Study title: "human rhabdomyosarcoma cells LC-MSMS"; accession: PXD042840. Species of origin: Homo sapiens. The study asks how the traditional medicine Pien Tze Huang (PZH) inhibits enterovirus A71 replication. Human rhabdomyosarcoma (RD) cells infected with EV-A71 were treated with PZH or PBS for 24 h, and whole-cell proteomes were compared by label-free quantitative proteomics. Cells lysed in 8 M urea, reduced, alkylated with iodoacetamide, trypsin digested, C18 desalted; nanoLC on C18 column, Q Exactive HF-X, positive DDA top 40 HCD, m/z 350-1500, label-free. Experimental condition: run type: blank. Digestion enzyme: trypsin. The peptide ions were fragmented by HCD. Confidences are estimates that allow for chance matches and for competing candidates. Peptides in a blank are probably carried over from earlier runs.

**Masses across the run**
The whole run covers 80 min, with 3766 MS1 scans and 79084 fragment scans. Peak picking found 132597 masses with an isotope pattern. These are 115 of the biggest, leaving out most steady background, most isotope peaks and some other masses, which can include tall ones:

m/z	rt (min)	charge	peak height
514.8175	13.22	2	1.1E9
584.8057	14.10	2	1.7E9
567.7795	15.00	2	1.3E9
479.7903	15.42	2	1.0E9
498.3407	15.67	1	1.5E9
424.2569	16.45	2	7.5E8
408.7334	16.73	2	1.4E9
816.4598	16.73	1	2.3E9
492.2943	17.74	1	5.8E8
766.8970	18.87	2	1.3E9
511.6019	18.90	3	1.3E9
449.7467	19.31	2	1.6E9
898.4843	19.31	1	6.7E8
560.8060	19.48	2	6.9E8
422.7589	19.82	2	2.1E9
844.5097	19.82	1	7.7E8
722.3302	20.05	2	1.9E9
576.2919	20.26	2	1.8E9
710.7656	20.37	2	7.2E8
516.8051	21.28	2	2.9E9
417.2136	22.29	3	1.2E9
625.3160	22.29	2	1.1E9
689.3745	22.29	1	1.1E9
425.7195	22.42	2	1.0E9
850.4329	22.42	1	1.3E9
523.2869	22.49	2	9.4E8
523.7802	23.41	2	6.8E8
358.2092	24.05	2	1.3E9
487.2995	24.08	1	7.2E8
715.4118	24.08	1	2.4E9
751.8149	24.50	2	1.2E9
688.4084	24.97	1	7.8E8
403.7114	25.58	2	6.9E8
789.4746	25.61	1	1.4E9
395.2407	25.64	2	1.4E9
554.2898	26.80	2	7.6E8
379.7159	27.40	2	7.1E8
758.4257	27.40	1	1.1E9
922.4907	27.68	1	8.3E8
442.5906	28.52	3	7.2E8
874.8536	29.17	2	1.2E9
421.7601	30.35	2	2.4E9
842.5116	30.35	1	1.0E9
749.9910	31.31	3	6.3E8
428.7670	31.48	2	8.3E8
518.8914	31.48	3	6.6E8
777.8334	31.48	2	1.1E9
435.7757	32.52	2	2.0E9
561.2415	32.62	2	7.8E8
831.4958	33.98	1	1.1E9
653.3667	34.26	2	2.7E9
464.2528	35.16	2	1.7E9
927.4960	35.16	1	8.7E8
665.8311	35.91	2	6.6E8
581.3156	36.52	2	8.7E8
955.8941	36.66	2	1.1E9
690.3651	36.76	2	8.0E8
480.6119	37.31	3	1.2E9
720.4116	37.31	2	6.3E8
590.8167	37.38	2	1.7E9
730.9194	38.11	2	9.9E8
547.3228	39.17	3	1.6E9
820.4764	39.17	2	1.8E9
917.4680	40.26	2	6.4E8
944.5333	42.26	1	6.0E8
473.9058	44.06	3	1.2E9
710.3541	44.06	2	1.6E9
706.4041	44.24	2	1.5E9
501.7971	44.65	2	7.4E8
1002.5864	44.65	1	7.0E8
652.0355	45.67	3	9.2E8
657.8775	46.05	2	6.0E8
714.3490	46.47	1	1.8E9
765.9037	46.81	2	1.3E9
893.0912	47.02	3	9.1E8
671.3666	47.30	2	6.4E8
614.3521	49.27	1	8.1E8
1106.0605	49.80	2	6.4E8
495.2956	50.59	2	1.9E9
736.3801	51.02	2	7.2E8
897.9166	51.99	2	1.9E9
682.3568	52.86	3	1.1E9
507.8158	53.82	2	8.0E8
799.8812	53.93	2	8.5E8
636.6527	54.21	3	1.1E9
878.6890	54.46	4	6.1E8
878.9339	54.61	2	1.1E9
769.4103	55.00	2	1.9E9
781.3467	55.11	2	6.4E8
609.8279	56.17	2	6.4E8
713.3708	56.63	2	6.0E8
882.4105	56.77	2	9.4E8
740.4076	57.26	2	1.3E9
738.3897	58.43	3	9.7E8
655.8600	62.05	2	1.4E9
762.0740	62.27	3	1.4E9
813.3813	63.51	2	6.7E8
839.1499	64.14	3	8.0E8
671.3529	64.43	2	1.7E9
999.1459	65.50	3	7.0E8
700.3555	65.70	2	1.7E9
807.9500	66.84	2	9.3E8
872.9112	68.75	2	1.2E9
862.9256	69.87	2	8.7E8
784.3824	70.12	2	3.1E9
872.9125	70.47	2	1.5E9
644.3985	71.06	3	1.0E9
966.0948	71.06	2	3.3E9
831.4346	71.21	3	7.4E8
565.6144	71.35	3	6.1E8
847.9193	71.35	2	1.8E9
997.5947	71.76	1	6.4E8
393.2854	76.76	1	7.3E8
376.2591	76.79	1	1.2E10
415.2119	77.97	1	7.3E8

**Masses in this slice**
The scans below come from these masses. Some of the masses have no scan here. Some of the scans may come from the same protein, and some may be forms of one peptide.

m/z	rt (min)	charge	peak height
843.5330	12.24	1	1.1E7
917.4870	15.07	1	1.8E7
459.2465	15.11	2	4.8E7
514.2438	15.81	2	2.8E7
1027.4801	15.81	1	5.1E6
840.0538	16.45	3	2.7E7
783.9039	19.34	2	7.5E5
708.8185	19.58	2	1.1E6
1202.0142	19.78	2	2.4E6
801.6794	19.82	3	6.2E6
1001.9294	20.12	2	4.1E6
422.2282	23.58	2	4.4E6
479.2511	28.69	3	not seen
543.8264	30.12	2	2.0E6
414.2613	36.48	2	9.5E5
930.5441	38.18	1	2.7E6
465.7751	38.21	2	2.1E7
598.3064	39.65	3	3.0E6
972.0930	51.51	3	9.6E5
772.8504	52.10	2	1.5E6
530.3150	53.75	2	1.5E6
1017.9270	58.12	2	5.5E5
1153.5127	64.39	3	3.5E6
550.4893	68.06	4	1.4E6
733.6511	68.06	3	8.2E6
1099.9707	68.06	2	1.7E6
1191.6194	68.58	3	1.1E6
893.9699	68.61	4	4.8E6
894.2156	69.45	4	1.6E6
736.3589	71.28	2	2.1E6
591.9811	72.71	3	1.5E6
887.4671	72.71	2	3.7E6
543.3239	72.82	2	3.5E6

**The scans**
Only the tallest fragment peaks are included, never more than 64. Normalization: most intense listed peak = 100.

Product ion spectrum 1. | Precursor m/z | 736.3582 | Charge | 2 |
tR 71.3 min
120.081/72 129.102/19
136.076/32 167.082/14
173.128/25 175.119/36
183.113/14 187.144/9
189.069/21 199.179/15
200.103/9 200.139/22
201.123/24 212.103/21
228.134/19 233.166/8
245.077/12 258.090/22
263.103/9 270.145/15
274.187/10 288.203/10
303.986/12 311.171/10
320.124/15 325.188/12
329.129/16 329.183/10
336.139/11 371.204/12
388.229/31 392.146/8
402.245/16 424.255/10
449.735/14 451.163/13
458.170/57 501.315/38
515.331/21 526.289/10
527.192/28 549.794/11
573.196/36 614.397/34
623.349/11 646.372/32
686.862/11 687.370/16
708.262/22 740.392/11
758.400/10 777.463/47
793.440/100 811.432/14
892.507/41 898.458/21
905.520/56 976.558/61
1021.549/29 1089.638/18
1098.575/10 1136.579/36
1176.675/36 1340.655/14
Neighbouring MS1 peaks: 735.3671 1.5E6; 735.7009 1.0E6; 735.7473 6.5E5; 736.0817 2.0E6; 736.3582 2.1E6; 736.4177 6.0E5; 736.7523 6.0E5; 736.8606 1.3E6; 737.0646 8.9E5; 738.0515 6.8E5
Proposed peptide: MGFDEVFMINLR
Confidence: 99%
Source protein: Procollagen galactosyltransferase 1 (COLGALT1, Q8NBJ5)
Peak assignments:
175.119	y1 +R
288.203	y2 +L
402.245	y3 +N
515.331	y4 +I
646.372	y5 +M
793.440	y6 +F
892.507	y7 +V
1021.549	y8 +E
1136.579	y9 +D
1340.655	y11 +GF
189.069	b2 +MG
336.139	b3 +F
451.163	b4 +D
320.124	internal-GFD
392.146	internal-FDE
120.081	immonium F

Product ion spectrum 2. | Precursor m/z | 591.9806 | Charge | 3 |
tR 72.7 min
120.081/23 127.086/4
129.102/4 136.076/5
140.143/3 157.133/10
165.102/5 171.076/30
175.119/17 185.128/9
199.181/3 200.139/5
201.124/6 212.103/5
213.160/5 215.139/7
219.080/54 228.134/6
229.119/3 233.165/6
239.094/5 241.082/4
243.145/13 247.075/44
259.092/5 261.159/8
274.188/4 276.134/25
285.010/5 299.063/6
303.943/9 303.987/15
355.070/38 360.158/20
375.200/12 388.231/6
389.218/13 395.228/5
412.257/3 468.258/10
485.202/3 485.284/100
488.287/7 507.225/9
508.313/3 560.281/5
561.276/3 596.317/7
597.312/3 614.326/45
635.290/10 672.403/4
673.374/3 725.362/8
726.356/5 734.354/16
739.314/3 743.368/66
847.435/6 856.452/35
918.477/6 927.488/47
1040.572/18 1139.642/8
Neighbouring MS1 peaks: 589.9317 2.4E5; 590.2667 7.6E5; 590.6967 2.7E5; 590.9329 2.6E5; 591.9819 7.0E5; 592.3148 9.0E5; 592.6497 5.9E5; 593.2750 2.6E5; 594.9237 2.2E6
Proposed peptide: DMLFQVLALEEPNVR
Confidence: 99%
Source protein: Sepiapterin reductase (SPR, P35270)
Peak assignments:
175.119	y1 +R
274.188	y2 +V
388.231	y3 +N
485.284	y4 +P
243.145	y4^2
614.326	y5 +E
743.368	y6 +E
856.452	y7 +L
927.488	y8 +A
1040.572	y9 +L
1139.642	y10 +V
247.075	b2 +DM
360.158	b3 +L
507.225	b4 +F
635.290	b5 +Q
734.354	b6 +V
847.435	b7 +L
918.477	b8 +A
468.258	y4-NH3
596.317	y5-H2O
725.362	y6-H2O
219.080	a2
157.133	internal-LA-CO
185.128	internal-LA
200.139	internal-QV-CO
212.103	internal-PN
213.160	internal-VL
228.134	internal-QV
233.165	internal-LF-CO
241.082	internal-EE-H2O
259.092	internal-EE
261.159	internal-LF
276.134	internal-FQ
375.200	internal-FQV
389.218	internal-LFQ
412.257	internal-QVLA
488.287	internal-LFQV
120.081	immonium F

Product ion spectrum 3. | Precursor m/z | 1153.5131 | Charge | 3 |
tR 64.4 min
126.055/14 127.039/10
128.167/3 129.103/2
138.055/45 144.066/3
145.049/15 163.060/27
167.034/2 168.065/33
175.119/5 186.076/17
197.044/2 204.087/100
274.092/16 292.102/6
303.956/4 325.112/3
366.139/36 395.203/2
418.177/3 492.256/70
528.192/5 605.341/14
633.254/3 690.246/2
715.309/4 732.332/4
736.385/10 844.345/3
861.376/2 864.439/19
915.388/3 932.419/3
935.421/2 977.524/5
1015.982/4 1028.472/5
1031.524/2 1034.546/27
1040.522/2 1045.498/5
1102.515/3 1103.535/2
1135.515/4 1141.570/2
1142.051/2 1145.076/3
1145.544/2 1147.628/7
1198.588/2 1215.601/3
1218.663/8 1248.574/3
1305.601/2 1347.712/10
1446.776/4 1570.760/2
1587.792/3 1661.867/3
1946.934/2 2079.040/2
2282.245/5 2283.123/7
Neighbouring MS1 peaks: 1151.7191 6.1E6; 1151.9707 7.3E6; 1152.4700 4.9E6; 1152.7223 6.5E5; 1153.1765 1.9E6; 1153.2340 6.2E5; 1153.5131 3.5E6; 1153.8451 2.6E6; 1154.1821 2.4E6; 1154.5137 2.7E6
Proposed peptide: AMNTSQVEALGIQMLPGYR with an N-glycan of about 1378 Da, composition not settled, taking the precursor as the M+1 isotope peak
Confidence: 90%
Source protein: Procollagen galactosyltransferase 1 (COLGALT1, Q8NBJ5)
Peak assignments:
175.119	y1 +R
395.203	y3 +GY
492.256	y4 +P
605.341	y5 +L
736.385	y6 +M
864.439	y7 +Q
977.524	y8 +I
1034.546	y9 +G
1147.628	y10 +L
1218.663	y11 +A
1347.712	y12 +E
1446.776	y13 +V
1661.867	y15 +SQ
418.177	b4
732.332	b7 +SQV
861.376	b8 +E
932.419	b9 +A
1045.498	b10 +L
1102.515	b11 +G
1215.601	b12 +I
1587.792	b15 +QML
715.309	b7-NH3
844.345	b8-NH3
915.388	b9-NH3
1028.472	b10-NH3
1198.588	b12-NH3
1570.760	b15-NH3
138.055	oxonium HexNAc fragment
144.066	oxonium HexNAc fragment
168.065	oxonium HexNAc-2H2O
186.076	oxonium HexNAc-H2O
204.087	oxonium HexNAc
366.139	oxonium HexHexNAc
528.192	oxonium Hex2HexNAc
1141.570	Y1^2
2079.040	Y0

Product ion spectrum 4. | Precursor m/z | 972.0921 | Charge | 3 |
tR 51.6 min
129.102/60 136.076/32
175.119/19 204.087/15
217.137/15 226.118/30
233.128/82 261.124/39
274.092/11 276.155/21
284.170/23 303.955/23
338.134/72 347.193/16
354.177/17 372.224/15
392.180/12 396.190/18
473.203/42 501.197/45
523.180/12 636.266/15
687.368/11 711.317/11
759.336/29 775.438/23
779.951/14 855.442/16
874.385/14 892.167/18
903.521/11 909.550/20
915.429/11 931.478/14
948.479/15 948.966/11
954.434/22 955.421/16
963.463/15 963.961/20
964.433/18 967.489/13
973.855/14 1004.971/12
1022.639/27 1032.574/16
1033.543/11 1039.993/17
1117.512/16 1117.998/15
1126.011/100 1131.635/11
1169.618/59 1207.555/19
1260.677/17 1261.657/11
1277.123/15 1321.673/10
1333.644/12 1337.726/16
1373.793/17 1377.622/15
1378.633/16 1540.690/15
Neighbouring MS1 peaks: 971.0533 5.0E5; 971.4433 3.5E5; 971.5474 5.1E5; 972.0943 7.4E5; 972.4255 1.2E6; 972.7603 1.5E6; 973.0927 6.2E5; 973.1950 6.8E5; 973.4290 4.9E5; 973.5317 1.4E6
Proposed peptide: [Gln->pyro-Glu]-QEPYYPQQYGHYGYNQRPPYGYY
Confidence: 90%
Source protein: RNA guanine-N7 methyltransferase activating subunit (RAMAC, Q9BTL3) (or a close relative)
Peak assignments:
759.336	y6
915.429	y7 +R
1377.622	y11
1540.690	y12 +Y
1126.011	y18^2
1207.555	y19^2 +Y
338.134	b3 +[Gln->pyro-Glu]-QEP
501.197	b4 +Y
1117.512	y18-NH3^2
1117.998	b18-H2O^2
473.203	a4
354.177	internal-PQQ
711.317	internal-PQQYGH
136.076	immonium Y
1378.633	y11 isotope

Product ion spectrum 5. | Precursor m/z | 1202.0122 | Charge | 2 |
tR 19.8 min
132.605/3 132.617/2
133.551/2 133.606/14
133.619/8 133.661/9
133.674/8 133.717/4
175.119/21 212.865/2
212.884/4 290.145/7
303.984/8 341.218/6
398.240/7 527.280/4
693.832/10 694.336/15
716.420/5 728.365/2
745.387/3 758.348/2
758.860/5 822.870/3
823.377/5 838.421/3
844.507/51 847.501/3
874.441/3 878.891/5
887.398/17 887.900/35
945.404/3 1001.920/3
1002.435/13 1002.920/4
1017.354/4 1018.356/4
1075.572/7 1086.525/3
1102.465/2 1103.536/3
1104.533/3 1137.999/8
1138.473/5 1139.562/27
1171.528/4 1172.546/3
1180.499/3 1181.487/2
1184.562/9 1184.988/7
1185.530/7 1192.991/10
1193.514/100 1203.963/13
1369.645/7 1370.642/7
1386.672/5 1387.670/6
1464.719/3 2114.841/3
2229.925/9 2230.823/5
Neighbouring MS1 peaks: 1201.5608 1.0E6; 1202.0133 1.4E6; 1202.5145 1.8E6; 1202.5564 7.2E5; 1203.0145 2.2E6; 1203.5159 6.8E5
Proposed peptide: EAAENDEEEPGEATGEAVREDR
Confidence: 90%
Source protein: Junctional sarcoplasmic reticulum protein 1 (JSRP1, Q96MG2)
Peak assignments:
175.119	y1 +R
290.145	y2 +D
745.387	y6
874.441	y7 +E
1103.536	y10 +ATG
1386.672	y13 +PGE
693.832	y13^2
758.348	y14^2 +E
822.870	y15^2 +E
887.398	y16^2 +E
1001.920	y18^2 +ND
1017.354	b9
728.365	y6-NH3
1086.525	y10-NH3
1369.645	y13-NH3
878.891	y16-NH3^2
2114.841	y19-NH3
1192.991	precursor-H2O^2
1193.514	precursor-NH3^2
694.336	y13^2 isotope
823.377	y15^2 isotope
887.900	y16^2 isotope
1018.356	b9 isotope
1104.533	y10 isotope
1370.642	y13-NH3 isotope
1387.670	y13 isotope

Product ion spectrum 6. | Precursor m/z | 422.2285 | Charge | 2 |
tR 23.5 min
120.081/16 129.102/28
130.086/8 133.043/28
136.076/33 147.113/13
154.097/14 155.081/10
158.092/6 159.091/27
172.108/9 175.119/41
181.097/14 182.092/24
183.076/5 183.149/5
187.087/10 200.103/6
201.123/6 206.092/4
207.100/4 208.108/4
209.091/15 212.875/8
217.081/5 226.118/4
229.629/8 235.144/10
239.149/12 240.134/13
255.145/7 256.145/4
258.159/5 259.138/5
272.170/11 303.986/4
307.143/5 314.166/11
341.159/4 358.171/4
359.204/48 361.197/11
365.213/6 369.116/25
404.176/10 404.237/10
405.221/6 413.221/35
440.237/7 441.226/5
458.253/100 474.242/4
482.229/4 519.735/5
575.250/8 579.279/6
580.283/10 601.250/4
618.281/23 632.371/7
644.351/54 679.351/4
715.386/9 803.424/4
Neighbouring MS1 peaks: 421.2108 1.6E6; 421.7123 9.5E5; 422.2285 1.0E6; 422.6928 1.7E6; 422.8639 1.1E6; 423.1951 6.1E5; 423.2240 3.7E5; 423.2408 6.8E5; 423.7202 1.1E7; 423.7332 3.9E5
Proposed peptide: QAWVSPR
Confidence: 98%
Source protein: Junctional sarcoplasmic reticulum protein 1 (JSRP1, Q96MG2)
Peak assignments:
175.119	y1 +R
272.170	y2 +P
359.204	y3 +S
644.351	y5 +WV
715.386	y6 +A
200.103	b2 +QA
158.092	y1-NH3
255.145	y2-NH3
314.166	y5-NH3^2
182.092	b2-H2O
183.076	b2-NH3
172.108	a2
413.221	precursor-H2O^2
159.091	immonium W

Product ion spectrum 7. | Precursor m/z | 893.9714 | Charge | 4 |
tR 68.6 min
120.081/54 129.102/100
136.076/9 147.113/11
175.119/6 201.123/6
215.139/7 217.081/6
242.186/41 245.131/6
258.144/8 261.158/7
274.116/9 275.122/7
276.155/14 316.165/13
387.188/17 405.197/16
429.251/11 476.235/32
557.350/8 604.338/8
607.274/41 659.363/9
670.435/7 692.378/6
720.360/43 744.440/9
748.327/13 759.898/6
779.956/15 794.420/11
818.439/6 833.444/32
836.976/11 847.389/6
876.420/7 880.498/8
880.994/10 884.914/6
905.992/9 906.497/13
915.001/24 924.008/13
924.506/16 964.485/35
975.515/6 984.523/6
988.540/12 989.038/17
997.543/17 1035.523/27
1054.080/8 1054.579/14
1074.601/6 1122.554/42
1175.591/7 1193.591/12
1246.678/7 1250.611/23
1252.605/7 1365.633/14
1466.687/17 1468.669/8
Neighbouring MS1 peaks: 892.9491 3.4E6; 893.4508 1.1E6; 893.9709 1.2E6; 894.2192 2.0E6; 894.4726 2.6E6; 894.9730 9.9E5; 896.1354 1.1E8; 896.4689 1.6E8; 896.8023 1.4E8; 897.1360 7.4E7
Proposed peptide: LKPAFIKPYGTVTAANSSFLTDGASAMLIMAEEK
Confidence: 99%
Source protein: Trifunctional enzyme subunit beta, mitochondrial (HADHB, P55084)
Peak assignments:
147.113	y1 +K
276.155	y2 +E
405.197	y3 +E
476.235	y4 +A
607.274	y5 +M
720.360	y6 +I
833.444	y7 +L
964.485	y8 +M
1035.523	y9 +A
1122.554	y10 +S
1193.591	y11 +A
1250.611	y12 +G
1365.633	y13 +D
1466.687	y14 +T
242.186	b2 +LK
557.350	b5 +PAF
670.435	b6 +I
744.440	b14^2
779.956	b15^2 +A
836.976	b16^2 +N
880.498	b17^2 +S
924.008	b18^2 +S
997.543	b19^2 +F
1054.080	b20^2 +L
129.102	y1-H2O
258.144	y2-H2O
387.188	y3-H2O
1175.591	y11-H2O
915.001	b18-H2O^2
988.540	b19-H2O^2
989.038	b19-NH3^2
201.123	internal-TV
215.139	internal-LT
217.081	internal-TD
245.131	internal-ML
261.158	internal-FI
316.165	internal-PAF
429.251	internal-PAFI
120.081	immonium F
136.076	immonium Y
880.994	b17^2 isotope
924.506	b18^2 isotope
1054.579	b20^2 isotope

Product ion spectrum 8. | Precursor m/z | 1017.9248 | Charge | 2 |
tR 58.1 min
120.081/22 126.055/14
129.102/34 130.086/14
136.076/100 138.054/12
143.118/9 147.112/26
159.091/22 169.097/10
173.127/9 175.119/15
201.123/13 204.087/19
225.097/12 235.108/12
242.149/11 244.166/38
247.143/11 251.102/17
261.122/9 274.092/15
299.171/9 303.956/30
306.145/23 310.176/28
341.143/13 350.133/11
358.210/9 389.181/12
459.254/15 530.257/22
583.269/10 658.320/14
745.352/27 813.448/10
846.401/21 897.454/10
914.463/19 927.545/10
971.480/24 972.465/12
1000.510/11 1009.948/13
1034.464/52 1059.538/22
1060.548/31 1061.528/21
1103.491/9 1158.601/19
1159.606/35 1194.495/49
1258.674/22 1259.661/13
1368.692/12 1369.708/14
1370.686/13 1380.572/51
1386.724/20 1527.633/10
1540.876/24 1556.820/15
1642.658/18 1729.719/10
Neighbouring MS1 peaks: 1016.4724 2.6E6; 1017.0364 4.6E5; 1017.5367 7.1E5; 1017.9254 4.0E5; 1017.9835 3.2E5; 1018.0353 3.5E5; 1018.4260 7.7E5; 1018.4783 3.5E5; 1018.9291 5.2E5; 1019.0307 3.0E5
Proposed peptide: AAYSN[Deamidated]FWC[Carbamidomethyl]GMTSQGYYK
Confidence: 98%
Source protein: Procollagen galactosyltransferase 1 (COLGALT1, Q8NBJ5)
Peak assignments:
147.112	y1 +K
310.176	y2 +Y
530.257	y4 +GY
658.320	y5 +Q
745.352	y6 +S
846.401	y7 +T
1034.464	y9 +GM
1194.495	y10 +C[Carbamidomethyl]
1380.572	y11 +W
1527.633	y12 +F
1642.658	y13 +N[Deamidated]
1729.719	y14 +S
306.145	b3 +AAY
129.102	y1-H2O
130.086	y1-NH3
235.108	internal-AY
251.102	internal-YS
350.133	internal-SN[Deamidated]F
120.081	immonium F
136.076	immonium Y
159.091	immonium W

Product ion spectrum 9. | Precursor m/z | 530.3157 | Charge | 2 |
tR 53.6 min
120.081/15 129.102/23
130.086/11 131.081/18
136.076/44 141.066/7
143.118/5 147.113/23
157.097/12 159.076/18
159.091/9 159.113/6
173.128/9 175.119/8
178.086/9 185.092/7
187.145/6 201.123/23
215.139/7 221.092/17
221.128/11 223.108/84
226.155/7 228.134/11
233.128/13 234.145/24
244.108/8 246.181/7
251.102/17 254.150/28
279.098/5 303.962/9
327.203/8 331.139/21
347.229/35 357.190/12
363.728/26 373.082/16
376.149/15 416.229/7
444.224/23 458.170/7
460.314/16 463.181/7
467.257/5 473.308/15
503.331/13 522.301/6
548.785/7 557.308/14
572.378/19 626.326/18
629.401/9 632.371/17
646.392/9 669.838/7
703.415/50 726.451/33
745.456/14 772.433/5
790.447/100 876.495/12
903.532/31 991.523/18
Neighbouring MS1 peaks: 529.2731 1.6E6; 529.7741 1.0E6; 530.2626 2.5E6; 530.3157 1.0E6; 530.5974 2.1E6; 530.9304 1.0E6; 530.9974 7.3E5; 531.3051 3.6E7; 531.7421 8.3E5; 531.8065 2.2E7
Proposed peptide: YGLPGLAQLK
Confidence: 99%
Source protein: Endonuclease G, mitochondrial (ENDOG, Q14249)
Peak assignments:
147.113	y1 +K
572.378	y5
629.401	y6 +G
726.451	y7 +P
363.728	y7^2
221.092	b2 +YG
129.102	y1-H2O
130.086	y1-NH3
136.076	immonium Y
Probable second peptide in the scan: GTLSGWILSK, charge 2, m/z 531.30; its peaks: b2 159.076, y2 234.145, y3 347.229, y4 460.314, y5 646.392, y6 703.415, y7 790.447, y8 903.532

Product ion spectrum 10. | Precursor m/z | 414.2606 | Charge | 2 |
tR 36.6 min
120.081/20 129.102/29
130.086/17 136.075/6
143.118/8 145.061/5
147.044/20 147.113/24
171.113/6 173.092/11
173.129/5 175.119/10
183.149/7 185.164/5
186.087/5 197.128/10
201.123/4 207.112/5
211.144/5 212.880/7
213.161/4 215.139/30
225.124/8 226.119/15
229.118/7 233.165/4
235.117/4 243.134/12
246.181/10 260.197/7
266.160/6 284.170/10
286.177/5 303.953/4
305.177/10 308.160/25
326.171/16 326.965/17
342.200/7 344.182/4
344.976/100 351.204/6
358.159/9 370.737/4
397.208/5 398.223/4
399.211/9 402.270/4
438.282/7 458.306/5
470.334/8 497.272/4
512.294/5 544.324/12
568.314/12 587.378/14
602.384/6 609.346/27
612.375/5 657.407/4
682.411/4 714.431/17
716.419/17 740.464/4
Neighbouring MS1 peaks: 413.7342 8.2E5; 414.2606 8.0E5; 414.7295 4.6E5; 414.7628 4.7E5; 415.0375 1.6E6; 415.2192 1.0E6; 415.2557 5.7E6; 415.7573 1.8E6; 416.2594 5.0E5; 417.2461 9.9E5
Proposed peptide: LGIFLHK
Confidence: 98%
Source protein: Regulator of G-protein signaling 16 (RGS16, O15492)
Peak assignments:
147.113	y1 +K
284.170	y2 +H
544.324	y4 +FL
657.407	y5 +I
714.431	y6 +G
171.113	b2 +LG
129.102	y1-H2O
130.086	y1-NH3
266.160	y2-H2O
143.118	a2
120.081	immonium F

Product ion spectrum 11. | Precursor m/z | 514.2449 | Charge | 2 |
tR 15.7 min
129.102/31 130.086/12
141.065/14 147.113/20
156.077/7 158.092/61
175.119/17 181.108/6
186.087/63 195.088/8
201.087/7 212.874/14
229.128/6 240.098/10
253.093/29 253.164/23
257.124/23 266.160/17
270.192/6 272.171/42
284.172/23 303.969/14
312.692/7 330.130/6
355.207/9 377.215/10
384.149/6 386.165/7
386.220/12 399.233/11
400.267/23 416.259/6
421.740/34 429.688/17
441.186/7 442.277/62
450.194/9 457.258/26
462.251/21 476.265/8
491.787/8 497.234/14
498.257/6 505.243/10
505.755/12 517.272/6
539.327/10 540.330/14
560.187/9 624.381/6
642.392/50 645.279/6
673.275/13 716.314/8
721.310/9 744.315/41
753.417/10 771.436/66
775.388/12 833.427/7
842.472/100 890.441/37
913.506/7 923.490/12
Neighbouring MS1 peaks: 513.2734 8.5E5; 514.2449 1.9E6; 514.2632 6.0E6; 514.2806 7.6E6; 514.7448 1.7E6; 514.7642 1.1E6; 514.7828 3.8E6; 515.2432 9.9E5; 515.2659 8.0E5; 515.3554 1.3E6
Proposed peptide: HN[Deamidated]C[Carbamidomethyl]FLAHK
Confidence: 98%
Source protein: Alpha-fetoprotein (AFP, P02771)
Peak assignments:
147.113	y1 +K
284.172	y2 +H
355.207	y3 +A
775.388	y6 +C[Carbamidomethyl]FL
253.093	b2 +HN[Deamidated]
560.187	b4 +C[Carbamidomethyl]F
673.275	b5 +L
744.315	b6 +A
441.186	b7^2 +H
129.102	y1-H2O
130.086	y1-NH3
266.160	y2-H2O
645.279	a5
716.314	a6
505.243	precursor-H2O^2

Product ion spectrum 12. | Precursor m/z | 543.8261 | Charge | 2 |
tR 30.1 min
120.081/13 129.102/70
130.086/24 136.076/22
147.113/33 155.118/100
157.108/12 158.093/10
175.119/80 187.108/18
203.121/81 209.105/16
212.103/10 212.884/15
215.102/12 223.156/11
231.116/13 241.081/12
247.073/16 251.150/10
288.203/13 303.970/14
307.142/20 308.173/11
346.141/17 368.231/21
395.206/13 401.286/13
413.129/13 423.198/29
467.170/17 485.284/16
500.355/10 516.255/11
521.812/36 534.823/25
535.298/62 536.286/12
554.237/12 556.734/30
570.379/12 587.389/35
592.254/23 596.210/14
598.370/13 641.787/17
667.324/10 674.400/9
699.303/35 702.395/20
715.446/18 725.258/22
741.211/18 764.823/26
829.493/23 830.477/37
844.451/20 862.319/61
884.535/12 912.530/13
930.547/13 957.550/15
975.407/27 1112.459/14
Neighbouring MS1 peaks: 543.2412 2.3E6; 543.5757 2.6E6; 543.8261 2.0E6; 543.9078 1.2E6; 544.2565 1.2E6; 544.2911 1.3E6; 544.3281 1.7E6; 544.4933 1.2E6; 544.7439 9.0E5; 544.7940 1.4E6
Proposed peptide: RTPAYIPIR
Confidence: 99%
Source protein: Procollagen galactosyltransferase 1 (COLGALT1, Q8NBJ5)
Peak assignments:
175.119	y1 +R
288.203	y2 +I
829.493	y7
930.547	y8 +T
702.395	b6
912.530	b8 +PI
157.108	y1-H2O
158.093	y1-NH3
368.231	y3-NH3
674.400	a6
884.535	a8
534.823	precursor-H2O^2
136.076	immonium Y

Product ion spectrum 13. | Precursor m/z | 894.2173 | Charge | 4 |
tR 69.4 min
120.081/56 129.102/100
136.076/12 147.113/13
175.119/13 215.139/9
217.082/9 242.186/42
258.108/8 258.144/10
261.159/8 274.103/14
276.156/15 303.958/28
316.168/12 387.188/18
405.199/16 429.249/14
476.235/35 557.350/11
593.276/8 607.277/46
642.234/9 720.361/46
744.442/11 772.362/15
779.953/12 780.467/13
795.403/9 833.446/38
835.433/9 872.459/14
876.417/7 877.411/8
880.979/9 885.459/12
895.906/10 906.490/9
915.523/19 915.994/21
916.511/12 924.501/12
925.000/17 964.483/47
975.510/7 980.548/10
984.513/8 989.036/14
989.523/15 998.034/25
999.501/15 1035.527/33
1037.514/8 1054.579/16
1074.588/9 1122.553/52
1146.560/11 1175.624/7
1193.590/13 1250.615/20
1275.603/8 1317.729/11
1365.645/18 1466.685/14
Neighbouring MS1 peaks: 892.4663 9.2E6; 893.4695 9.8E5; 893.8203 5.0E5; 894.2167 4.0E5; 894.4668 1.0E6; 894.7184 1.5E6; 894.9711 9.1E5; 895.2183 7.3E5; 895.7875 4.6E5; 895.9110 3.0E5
Relative to scan 7, the neutral mass is about 0.98 Da heavier. Shared peaks include that scan's y7, y8, y9, y10, y11, y12, y13 and y14. Moved by the same mass, divided by the ion's charge: that scan's b17^2 to 880.979, b18^2 to 924.501, b19^2 to 998.034, b20^2 to 1054.579.
Proposed peptide: LKPAFIKPYGTVTAAN[Deamidated]SSFLTDGASAMLIMAEEK
Confidence: 95%
Source protein: Trifunctional enzyme subunit beta, mitochondrial (HADHB, P55084)
Peak assignments:
147.113	y1 +K
276.156	y2 +E
405.199	y3 +E
476.235	y4 +A
607.277	y5 +M
720.361	y6 +I
833.446	y7 +L
964.483	y8 +M
1035.527	y9 +A
1122.553	y10 +S
1193.590	y11 +A
1250.615	y12 +G
1365.645	y13 +D
1466.685	y14 +T
242.186	b2 +LK
557.350	b5 +PAF
744.442	b14^2
779.953	b15^2 +A
880.979	b17^2 +N[Deamidated]S
924.501	b18^2 +S
998.034	b19^2 +F
1054.579	b20^2 +L
129.102	y1-H2O
258.144	y2-H2O
387.188	y3-H2O
872.459	b17-NH3^2
915.994	b18-NH3^2
989.036	b19-H2O^2
989.523	b19-NH3^2
215.139	internal-LT
217.082	internal-TD
258.108	internal-AAN[Deamidated]
261.159	internal-FI
274.103	internal-AN[Deamidated]S
316.168	internal-PAF
429.249	internal-PAFI
120.081	immonium F
136.076	immonium Y
925.000	b18^2 isotope

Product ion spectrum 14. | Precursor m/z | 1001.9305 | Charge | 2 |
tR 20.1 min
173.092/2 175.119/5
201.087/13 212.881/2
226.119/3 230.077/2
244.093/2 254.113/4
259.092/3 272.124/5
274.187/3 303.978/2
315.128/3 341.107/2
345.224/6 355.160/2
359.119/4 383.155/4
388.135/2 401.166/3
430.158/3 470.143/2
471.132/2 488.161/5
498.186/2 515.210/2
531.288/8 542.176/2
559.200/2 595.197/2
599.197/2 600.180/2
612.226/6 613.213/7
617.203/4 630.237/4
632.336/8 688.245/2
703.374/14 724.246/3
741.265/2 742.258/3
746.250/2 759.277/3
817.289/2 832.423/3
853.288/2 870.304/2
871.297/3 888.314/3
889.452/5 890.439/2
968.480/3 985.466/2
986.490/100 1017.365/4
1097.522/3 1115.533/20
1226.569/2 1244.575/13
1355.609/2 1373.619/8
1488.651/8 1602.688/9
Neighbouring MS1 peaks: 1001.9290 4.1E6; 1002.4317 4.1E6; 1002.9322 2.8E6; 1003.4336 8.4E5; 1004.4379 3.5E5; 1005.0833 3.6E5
Against scan 5, this peptide measures about 400.16 Da lighter. Recurring here: that scan's b9 and y1. Moved by the same mass: that scan's y6 to 345.224 (y3 here), y10 to 703.374 (y7 here), y13 to 986.490 (y10 here).
Proposed peptide: EAAENDEEEPGEATGEAVR
Confidence: 99%
Source protein: Junctional sarcoplasmic reticulum protein 1 (JSRP1, Q96MG2)
Peak assignments:
175.119	y1 +R
274.187	y2 +V
345.224	y3 +A
531.288	y5 +GE
632.336	y6 +T
703.374	y7 +A
832.423	y8 +E
986.490	y10 +PG
1115.533	y11 +E
1244.575	y12 +E
1373.619	y13 +E
1488.651	y14 +D
1602.688	y15 +N
201.087	b2 +EA
272.124	b3 +A
401.166	b4 +E
515.210	b5 +N
630.237	b6 +D
759.277	b7 +E
888.314	b8 +E
1017.365	b9 +E
968.480	y10-H2O
1097.522	y11-H2O
1226.569	y12-H2O
1355.609	y13-H2O
254.113	b3-H2O
383.155	b4-H2O
498.186	b5-NH3
612.226	b6-H2O
613.213	b6-NH3
741.265	b7-H2O
742.258	b7-NH3
870.304	b8-H2O
871.297	b8-NH3
173.092	a2
230.077	internal-ND
244.093	internal-EN
259.092	internal-EE
315.128	internal-AEN
341.107	internal-END-H2O
355.160	internal-PGEA
359.119	internal-END
388.135	internal-EEE
430.158	internal-AEND
488.161	internal-ENDE

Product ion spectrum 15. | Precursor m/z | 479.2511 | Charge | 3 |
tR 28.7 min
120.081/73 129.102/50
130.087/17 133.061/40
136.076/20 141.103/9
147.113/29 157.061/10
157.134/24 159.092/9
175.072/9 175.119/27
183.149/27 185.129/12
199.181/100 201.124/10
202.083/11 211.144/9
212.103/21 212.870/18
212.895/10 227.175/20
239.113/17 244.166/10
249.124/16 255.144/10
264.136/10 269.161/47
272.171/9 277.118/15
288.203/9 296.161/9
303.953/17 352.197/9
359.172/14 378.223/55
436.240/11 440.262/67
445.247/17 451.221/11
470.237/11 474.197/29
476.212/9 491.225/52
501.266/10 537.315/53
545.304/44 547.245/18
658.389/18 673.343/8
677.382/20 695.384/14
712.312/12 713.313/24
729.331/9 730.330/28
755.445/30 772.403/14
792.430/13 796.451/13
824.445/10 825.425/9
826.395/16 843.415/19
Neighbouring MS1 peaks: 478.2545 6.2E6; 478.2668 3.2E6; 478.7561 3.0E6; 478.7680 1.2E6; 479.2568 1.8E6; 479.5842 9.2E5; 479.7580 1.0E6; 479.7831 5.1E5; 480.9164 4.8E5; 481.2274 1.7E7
Proposed peptide: FEAQAPPSAPPAPR
Confidence: 99%
Source protein: Junctional sarcoplasmic reticulum protein 1 (JSRP1, Q96MG2)
Peak assignments:
175.119	y1 +R
272.171	y2 +P
440.262	y4 +PA
537.315	y5 +P
269.161	y5^2
695.384	y7 +SA
792.430	y8 +P
445.247	y9^2 +P
277.118	b2 +FE
476.212	b4 +AQ
255.144	y2-NH3
436.240	y9-H2O^2
249.124	a2
120.081	immonium F

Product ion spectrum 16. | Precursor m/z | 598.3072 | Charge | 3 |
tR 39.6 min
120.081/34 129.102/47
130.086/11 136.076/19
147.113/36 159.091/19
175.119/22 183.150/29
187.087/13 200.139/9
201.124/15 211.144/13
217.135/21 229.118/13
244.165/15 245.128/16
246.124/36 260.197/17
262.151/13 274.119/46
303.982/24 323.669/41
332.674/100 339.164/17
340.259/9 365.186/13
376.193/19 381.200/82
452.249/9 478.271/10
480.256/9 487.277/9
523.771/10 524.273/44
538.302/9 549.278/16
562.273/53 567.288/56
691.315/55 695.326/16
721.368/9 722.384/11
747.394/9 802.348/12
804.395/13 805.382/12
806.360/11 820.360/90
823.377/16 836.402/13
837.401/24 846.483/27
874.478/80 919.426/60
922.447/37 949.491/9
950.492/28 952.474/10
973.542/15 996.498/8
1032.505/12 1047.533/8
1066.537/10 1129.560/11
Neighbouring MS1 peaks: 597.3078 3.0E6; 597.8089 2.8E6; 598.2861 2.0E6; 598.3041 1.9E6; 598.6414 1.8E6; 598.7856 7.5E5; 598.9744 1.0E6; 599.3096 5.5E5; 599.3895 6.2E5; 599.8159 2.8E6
Proposed peptide: RPPESPPIVEEWNSR
Confidence: 99%
Source protein: RNA guanine-N7 methyltransferase activating subunit (RAMAC, Q9BTL3) (or a close relative)
Peak assignments:
175.119	y1 +R
262.151	y2 +S
376.193	y3 +N
562.273	y4 +W
691.315	y5 +E
820.360	y6 +E
919.426	y7 +V
1032.505	y8 +I
1129.560	y9 +P
480.256	b4
567.288	b5 +S
332.674	b6^2 +P
381.200	b7^2 +P
874.478	b8 +I
973.542	b9 +V
487.277	b9^2
802.348	y6-H2O
549.278	b5-H2O
323.669	b6-H2O^2
478.271	b9-H2O^2
846.483	a8
183.150	internal-PI-CO
201.124	internal-VE-CO
211.144	internal-PI
229.118	internal-VE
159.091	immonium W

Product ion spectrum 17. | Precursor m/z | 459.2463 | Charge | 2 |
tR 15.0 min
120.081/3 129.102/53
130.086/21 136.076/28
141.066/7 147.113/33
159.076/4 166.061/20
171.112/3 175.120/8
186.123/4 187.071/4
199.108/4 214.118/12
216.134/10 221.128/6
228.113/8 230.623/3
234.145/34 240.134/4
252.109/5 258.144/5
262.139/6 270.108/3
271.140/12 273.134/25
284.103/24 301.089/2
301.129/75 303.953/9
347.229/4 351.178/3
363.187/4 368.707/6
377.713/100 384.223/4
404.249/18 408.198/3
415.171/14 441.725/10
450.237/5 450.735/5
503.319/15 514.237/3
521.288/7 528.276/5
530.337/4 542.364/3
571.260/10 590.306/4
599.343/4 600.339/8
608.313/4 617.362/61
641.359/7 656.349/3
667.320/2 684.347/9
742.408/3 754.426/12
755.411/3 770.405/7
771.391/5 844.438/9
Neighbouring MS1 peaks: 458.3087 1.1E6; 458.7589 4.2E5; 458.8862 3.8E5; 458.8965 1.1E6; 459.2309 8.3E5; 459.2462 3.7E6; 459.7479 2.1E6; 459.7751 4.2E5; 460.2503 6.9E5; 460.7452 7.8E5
Proposed peptide: YHNVGLSK
Confidence: 99%
Source protein: Heterogeneous nuclear ribonucleoprotein D0 (HNRNPD, Q14103)
Peak assignments:
147.113	y1 +K
234.145	y2 +S
347.229	y3 +L
404.249	y4 +G
503.319	y5 +V
617.362	y6 +N
754.426	y7 +H
377.713	y7^2
301.129	b2 +YH
415.171	b3 +N
514.237	b4 +V
571.260	b5 +G
684.347	b6 +L
129.102	y1-H2O
130.086	y1-NH3
216.134	y2-H2O
599.343	y6-H2O
600.339	y6-NH3
368.707	y7-H2O^2
667.320	b6-NH3
273.134	a2
656.349	a6
450.237	precursor-H2O^2
450.735	precursor-NH3^2
171.112	internal-GL
186.123	internal-NV-CO
214.118	internal-NV
240.134	internal-GLS-H2O
252.109	internal-HN
258.144	internal-GLS
271.140	internal-NVG
351.178	internal-HNV
384.223	internal-NVGL
408.198	internal-HNVG
136.076	immonium Y

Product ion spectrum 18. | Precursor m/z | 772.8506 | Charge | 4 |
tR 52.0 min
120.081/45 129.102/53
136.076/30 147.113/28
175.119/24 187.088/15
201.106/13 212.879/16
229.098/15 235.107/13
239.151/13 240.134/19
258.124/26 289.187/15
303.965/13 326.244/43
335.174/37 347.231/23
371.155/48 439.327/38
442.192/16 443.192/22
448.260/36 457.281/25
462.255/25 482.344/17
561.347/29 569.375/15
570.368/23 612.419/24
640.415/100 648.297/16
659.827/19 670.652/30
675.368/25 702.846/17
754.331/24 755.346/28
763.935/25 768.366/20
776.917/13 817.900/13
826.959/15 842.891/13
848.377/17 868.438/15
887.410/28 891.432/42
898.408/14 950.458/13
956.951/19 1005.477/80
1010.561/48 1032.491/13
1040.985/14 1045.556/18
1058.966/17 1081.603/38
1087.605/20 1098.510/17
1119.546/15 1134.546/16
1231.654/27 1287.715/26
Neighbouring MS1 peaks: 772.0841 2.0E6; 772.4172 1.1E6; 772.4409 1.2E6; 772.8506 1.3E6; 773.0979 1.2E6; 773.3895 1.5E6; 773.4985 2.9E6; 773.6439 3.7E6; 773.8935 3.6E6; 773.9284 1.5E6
Proposed peptide: AWEELDGGLGSC[Carbamidomethyl]QALEDHSALAETQEDR isolated at M+1
Confidence: 90%
Source protein: Junctional sarcoplasmic reticulum protein 1 (JSRP1, Q96MG2)
Peak assignments:
175.119	y1 +R
648.297	y5
848.377	y7 +AE
1032.491	y9 +AL
842.891	y15^2
1058.966	y19^2
258.124	b2 +AW
898.408	y16-NH3^2

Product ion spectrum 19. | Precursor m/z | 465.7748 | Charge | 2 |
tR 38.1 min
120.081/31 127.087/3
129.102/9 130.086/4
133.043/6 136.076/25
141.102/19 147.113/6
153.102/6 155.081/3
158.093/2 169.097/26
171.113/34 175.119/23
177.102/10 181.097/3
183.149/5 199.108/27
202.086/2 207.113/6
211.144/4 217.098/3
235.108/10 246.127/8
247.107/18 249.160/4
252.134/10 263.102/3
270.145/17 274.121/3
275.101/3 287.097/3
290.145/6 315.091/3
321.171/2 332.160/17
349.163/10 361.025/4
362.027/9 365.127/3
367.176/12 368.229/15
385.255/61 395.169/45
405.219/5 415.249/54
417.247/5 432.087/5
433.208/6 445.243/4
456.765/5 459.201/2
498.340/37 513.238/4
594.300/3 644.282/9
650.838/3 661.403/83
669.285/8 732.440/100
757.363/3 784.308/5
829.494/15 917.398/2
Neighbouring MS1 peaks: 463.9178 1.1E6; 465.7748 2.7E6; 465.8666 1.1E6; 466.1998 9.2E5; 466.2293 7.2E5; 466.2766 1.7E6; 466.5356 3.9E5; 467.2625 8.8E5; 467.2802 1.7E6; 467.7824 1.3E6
Proposed peptide: TPAYIPIR
Confidence: 99%
Source protein: Procollagen galactosyltransferase 1 (COLGALT1, Q8NBJ5)
Peak assignments:
175.119	y1 +R
385.255	y3 +PI
498.340	y4 +I
661.403	y5 +Y
732.440	y6 +A
829.494	y7 +P
415.249	y7^2
199.108	b2 +TP
270.145	b3 +A
433.208	b4 +Y
158.093	y1-NH3
368.229	y3-NH3
181.097	b2-H2O
252.134	b3-H2O
171.113	a2
456.765	precursor-H2O^2
141.102	internal-PA-CO
169.097	internal-PA
183.149	internal-IP-CO
207.113	internal-AY-CO
211.144	internal-IP
235.108	internal-AY
332.160	internal-PAY
445.243	internal-PAYI
136.076	immonium Y

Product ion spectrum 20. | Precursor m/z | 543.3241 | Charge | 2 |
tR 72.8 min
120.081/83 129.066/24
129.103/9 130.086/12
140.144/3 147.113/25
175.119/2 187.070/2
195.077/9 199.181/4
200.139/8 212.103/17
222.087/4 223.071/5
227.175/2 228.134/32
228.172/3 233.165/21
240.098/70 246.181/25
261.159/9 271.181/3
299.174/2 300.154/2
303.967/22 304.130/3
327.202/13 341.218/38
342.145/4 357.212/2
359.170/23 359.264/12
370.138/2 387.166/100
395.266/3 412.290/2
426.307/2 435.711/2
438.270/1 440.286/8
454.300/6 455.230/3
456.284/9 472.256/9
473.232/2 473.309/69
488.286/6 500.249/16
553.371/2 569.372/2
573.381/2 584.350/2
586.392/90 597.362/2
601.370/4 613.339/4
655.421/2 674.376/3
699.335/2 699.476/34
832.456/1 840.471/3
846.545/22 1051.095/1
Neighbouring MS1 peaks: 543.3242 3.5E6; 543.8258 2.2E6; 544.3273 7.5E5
Proposed peptide: QE[Dehydrated]FLINLVK
Confidence: 90%
Source protein: Alpha-fetoprotein (AFP, P02771)
Peak assignments:
147.113	y1 +K
246.181	y2 +V
359.264	y3 +L
473.309	y4 +N
586.392	y5 +I
699.476	y6 +L
846.545	y7 +F
240.098	b2 +QE[Dehydrated]
387.166	b3 +F
500.249	b4 +L
613.339	b5 +I
129.103	y1-H2O
130.086	y1-NH3
228.172	y2-H2O
456.284	y4-NH3
222.087	b2-H2O
223.071	b2-NH3
370.138	b3-NH3
212.103	a2
359.170	a3
472.256	a4
199.181	internal-LI-CO
200.139	internal-IN-CO
227.175	internal-LI
228.134	internal-IN
233.165	internal-FL-CO
261.159	internal-FL
327.202	internal-NLV
341.218	internal-LIN
440.286	internal-INLV
454.300	internal-LINL
488.286	internal-FLIN
120.081	immonium F

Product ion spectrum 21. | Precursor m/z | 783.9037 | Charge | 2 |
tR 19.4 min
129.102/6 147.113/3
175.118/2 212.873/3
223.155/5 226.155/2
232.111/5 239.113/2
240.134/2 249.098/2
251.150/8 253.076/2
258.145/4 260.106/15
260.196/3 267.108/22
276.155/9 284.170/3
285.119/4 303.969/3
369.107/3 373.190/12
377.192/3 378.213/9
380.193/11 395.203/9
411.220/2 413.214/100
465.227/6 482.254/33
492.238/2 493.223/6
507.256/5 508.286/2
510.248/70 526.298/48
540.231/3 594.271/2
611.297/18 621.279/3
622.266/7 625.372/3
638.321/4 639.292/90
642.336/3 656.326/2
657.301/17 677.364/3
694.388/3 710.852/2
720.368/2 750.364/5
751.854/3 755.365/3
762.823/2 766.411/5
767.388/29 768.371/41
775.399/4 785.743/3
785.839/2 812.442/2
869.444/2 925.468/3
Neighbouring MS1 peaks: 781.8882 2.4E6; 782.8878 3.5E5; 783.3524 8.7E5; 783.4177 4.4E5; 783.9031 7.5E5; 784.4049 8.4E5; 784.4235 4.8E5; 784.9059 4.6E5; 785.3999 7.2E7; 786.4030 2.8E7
Proposed peptide: KYHNVGLSKC[Trioxidation]EIK
Confidence: 40%
Also possible: anything else - 60%
Source protein: Heterogeneous nuclear ribonucleoprotein D0 (HNRNPD, Q14103), if the peptide is right
Peak assignments:
147.113	y1 +K
260.196	y2 +I
540.231	y4 +C[Trioxidation]E
755.365	y6 +SK
925.468	y8 +GL
638.321	y11^2 +HNV
642.336	b5
812.442	b7 +GL
710.852	b12^2
129.102	y1-H2O
411.220	b3-H2O
775.399	precursor-NH3^2

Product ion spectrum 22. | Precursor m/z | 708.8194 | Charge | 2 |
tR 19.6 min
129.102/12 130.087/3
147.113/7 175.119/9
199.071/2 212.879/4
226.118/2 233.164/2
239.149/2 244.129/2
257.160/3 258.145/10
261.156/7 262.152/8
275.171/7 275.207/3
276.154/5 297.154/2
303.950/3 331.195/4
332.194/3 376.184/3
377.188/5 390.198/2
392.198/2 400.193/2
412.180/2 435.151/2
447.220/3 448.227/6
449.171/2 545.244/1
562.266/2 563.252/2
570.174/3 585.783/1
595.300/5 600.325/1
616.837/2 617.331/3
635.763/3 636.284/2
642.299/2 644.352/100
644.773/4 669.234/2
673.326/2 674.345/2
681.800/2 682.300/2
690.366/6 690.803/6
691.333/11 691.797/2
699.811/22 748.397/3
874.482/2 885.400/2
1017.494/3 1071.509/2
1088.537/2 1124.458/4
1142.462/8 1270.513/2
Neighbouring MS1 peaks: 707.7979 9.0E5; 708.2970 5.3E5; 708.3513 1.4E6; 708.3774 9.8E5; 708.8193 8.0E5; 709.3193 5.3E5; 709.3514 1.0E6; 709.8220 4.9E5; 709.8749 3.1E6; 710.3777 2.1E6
Proposed peptide: ESESVDKVMDQK with a sodium ion in place of a proton (+21.982 Da); the site is not settled
Confidence: 90%
Source protein: Heterogeneous nuclear ribonucleoprotein D0 (HNRNPD, Q14103)
Peak assignments:
147.113	y1 +K
275.171	y2 +Q
390.198	y3 +D
748.397	y6 +KVM
1071.509	y9 +SVD[Cation:Na]
669.234	b6
1142.462	b10
1270.513	b11 +Q
635.763	b11^2
129.102	y1-H2O
130.087	y1-NH3
257.160	y2-H2O
258.145	y2-NH3
199.071	b2-H2O
1124.458	b10-H2O
699.811	precursor-H2O^2

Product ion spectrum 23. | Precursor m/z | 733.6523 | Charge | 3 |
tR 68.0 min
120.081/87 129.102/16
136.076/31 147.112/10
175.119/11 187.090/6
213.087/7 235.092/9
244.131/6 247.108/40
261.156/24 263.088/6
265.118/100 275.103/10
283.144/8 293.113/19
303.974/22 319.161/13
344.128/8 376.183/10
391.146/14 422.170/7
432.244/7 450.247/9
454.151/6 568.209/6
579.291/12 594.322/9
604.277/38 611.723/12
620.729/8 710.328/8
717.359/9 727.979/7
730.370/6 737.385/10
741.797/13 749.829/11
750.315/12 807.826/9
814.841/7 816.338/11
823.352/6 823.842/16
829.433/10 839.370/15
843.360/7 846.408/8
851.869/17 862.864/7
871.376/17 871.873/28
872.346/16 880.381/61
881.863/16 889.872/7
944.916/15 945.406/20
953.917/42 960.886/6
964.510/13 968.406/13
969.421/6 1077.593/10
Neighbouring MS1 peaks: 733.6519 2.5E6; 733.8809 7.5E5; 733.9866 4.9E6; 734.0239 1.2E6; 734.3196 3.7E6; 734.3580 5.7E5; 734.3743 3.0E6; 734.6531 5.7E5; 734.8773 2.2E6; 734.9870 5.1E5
Proposed peptide: EYFGGFGEVESIELPMDNK with a potassium ion in place of a proton (+37.956 Da); the site is not settled
Confidence: 90%
Source protein: Heterogeneous nuclear ribonucleoprotein D0 (HNRNPD, Q14103)
Peak assignments:
147.112	y1 +K
261.156	y2 +N
376.183	y3 +D
604.277	y5 +PM
717.359	y6 +L
846.408	y7 +E
749.829	y13^2
823.352	y14^2 +F
851.869	y15^2 +G
880.381	y16^2 +G
953.917	y17^2 +F
293.113	b2 +EY
129.102	y1-H2O
244.131	y2-NH3
814.841	y14-NH3^2
843.360	y15-NH3^2
871.376	y16-H2O^2
871.873	y16-NH3^2
944.916	y17-H2O^2
945.406	y17-NH3^2
275.103	b2-H2O
422.170	b3-H2O
265.118	a2
727.979	precursor-NH3^3
344.128	internal-PMD
120.081	immonium F
136.076	immonium Y

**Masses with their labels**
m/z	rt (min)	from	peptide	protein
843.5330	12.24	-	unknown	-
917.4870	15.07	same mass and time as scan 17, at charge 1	YHNVGLSK	HNRNPD
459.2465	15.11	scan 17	YHNVGLSK	HNRNPD
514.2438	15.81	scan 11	HN[Deamidated]C[Carbamidomethyl]FLAHK	AFP
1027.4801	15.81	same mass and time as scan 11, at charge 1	HN[Deamidated]C[Carbamidomethyl]FLAHK	AFP
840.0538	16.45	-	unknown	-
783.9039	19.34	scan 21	KYHNVGLSKC[Trioxidation]EIK (only a guess)	HNRNPD, if the peptide is right
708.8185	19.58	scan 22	ESESVDKVMDQK, carrying a sodium ion in place of a proton (+21.982 Da) at an undetermined site	HNRNPD
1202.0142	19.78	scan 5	EAAENDEEEPGEATGEAVREDR	JSRP1
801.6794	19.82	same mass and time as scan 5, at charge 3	EAAENDEEEPGEATGEAVREDR	JSRP1
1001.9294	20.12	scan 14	EAAENDEEEPGEATGEAVR	JSRP1
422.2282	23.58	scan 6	QAWVSPR	JSRP1
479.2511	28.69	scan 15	FEAQAPPSAPPAPR	JSRP1
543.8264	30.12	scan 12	RTPAYIPIR	COLGALT1
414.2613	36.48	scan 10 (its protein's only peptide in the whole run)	LGIFLHK	RGS16 (rests on one peptide)
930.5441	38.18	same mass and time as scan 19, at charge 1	TPAYIPIR	COLGALT1
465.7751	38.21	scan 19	TPAYIPIR	COLGALT1
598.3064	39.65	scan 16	RPPESPPIVEEWNSR	RAMAC (or a close relative)
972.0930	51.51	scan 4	[Gln->pyro-Glu]-QEPYYPQQYGHYGYNQRPPYGYY	RAMAC (or a close relative)
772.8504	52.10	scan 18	AWEELDGGLGSC[Carbamidomethyl]QALEDHSALAETQEDR isolated at M+1	JSRP1
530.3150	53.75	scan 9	YGLPGLAQLK	ENDOG
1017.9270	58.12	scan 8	AAYSN[Deamidated]FWC[Carbamidomethyl]GMTSQGYYK	COLGALT1
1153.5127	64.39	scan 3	AMNTSQVEALGIQMLPGYR, glycosylated (about 1378 Da of glycan, composition uncertain), taking the precursor as the M+1 isotope peak	COLGALT1
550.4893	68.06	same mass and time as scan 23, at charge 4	EYFGGFGEVESIELPMDNK with a potassium ion in place of a proton (+37.956 Da); the site is not settled	HNRNPD
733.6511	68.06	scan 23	EYFGGFGEVESIELPMDNK + a potassium ion in place of a proton (+37.956 Da) (site open)	HNRNPD
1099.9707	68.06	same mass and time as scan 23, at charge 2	EYFGGFGEVESIELPMDNK and a potassium ion in place of a proton (+37.956 Da), position not fixed by the fragments	HNRNPD
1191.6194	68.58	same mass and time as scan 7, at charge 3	LKPAFIKPYGTVTAANSSFLTDGASAMLIMAEEK	HADHB
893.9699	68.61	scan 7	LKPAFIKPYGTVTAANSSFLTDGASAMLIMAEEK	HADHB
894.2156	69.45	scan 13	LKPAFIKPYGTVTAAN[Deamidated]SSFLTDGASAMLIMAEEK	HADHB
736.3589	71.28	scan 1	MGFDEVFMINLR	COLGALT1
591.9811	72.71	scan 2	DMLFQVLALEEPNVR	SPR
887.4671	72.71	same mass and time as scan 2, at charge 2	DMLFQVLALEEPNVR	SPR
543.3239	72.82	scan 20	QE[Dehydrated]FLINLVK	AFP

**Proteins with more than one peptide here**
- Scans 1, 3, 8, 12 and 19: 5 peptides of Procollagen galactosyltransferase 1 (COLGALT1, Q8NBJ5). These scans cover residues 196-221, 338-349 and 379-397 of its 622 residues.
- Scans 4 and 16: 2 peptides of RNA guanine-N7 methyltransferase activating subunit (RAMAC, Q9BTL3). These scans cover residues 32-46 and 96-118 of its 118 residues. Each could also come from a close relative.
- Scans 5, 6, 14, 15 and 18: 5 peptides of Junctional sarcoplasmic reticulum protein 1 (JSRP1, Q96MG2). These scans cover residues 7-34, 179-192, 206-227 and 304-310 of its 331 residues.
- Scans 11 and 20: 2 peptides of Alpha-fetoprotein (AFP, P02771). These scans cover residues 122-129 and 550-558 of its 609 residues.
- Scans 17, 22 and 23: 3 peptides of Heterogeneous nuclear ribonucleoprotein D0 (HNRNPD, Q14103). These scans cover residues 147-158, 200-218 and 244-251 of its 355 residues. Scan 21 may belong here too.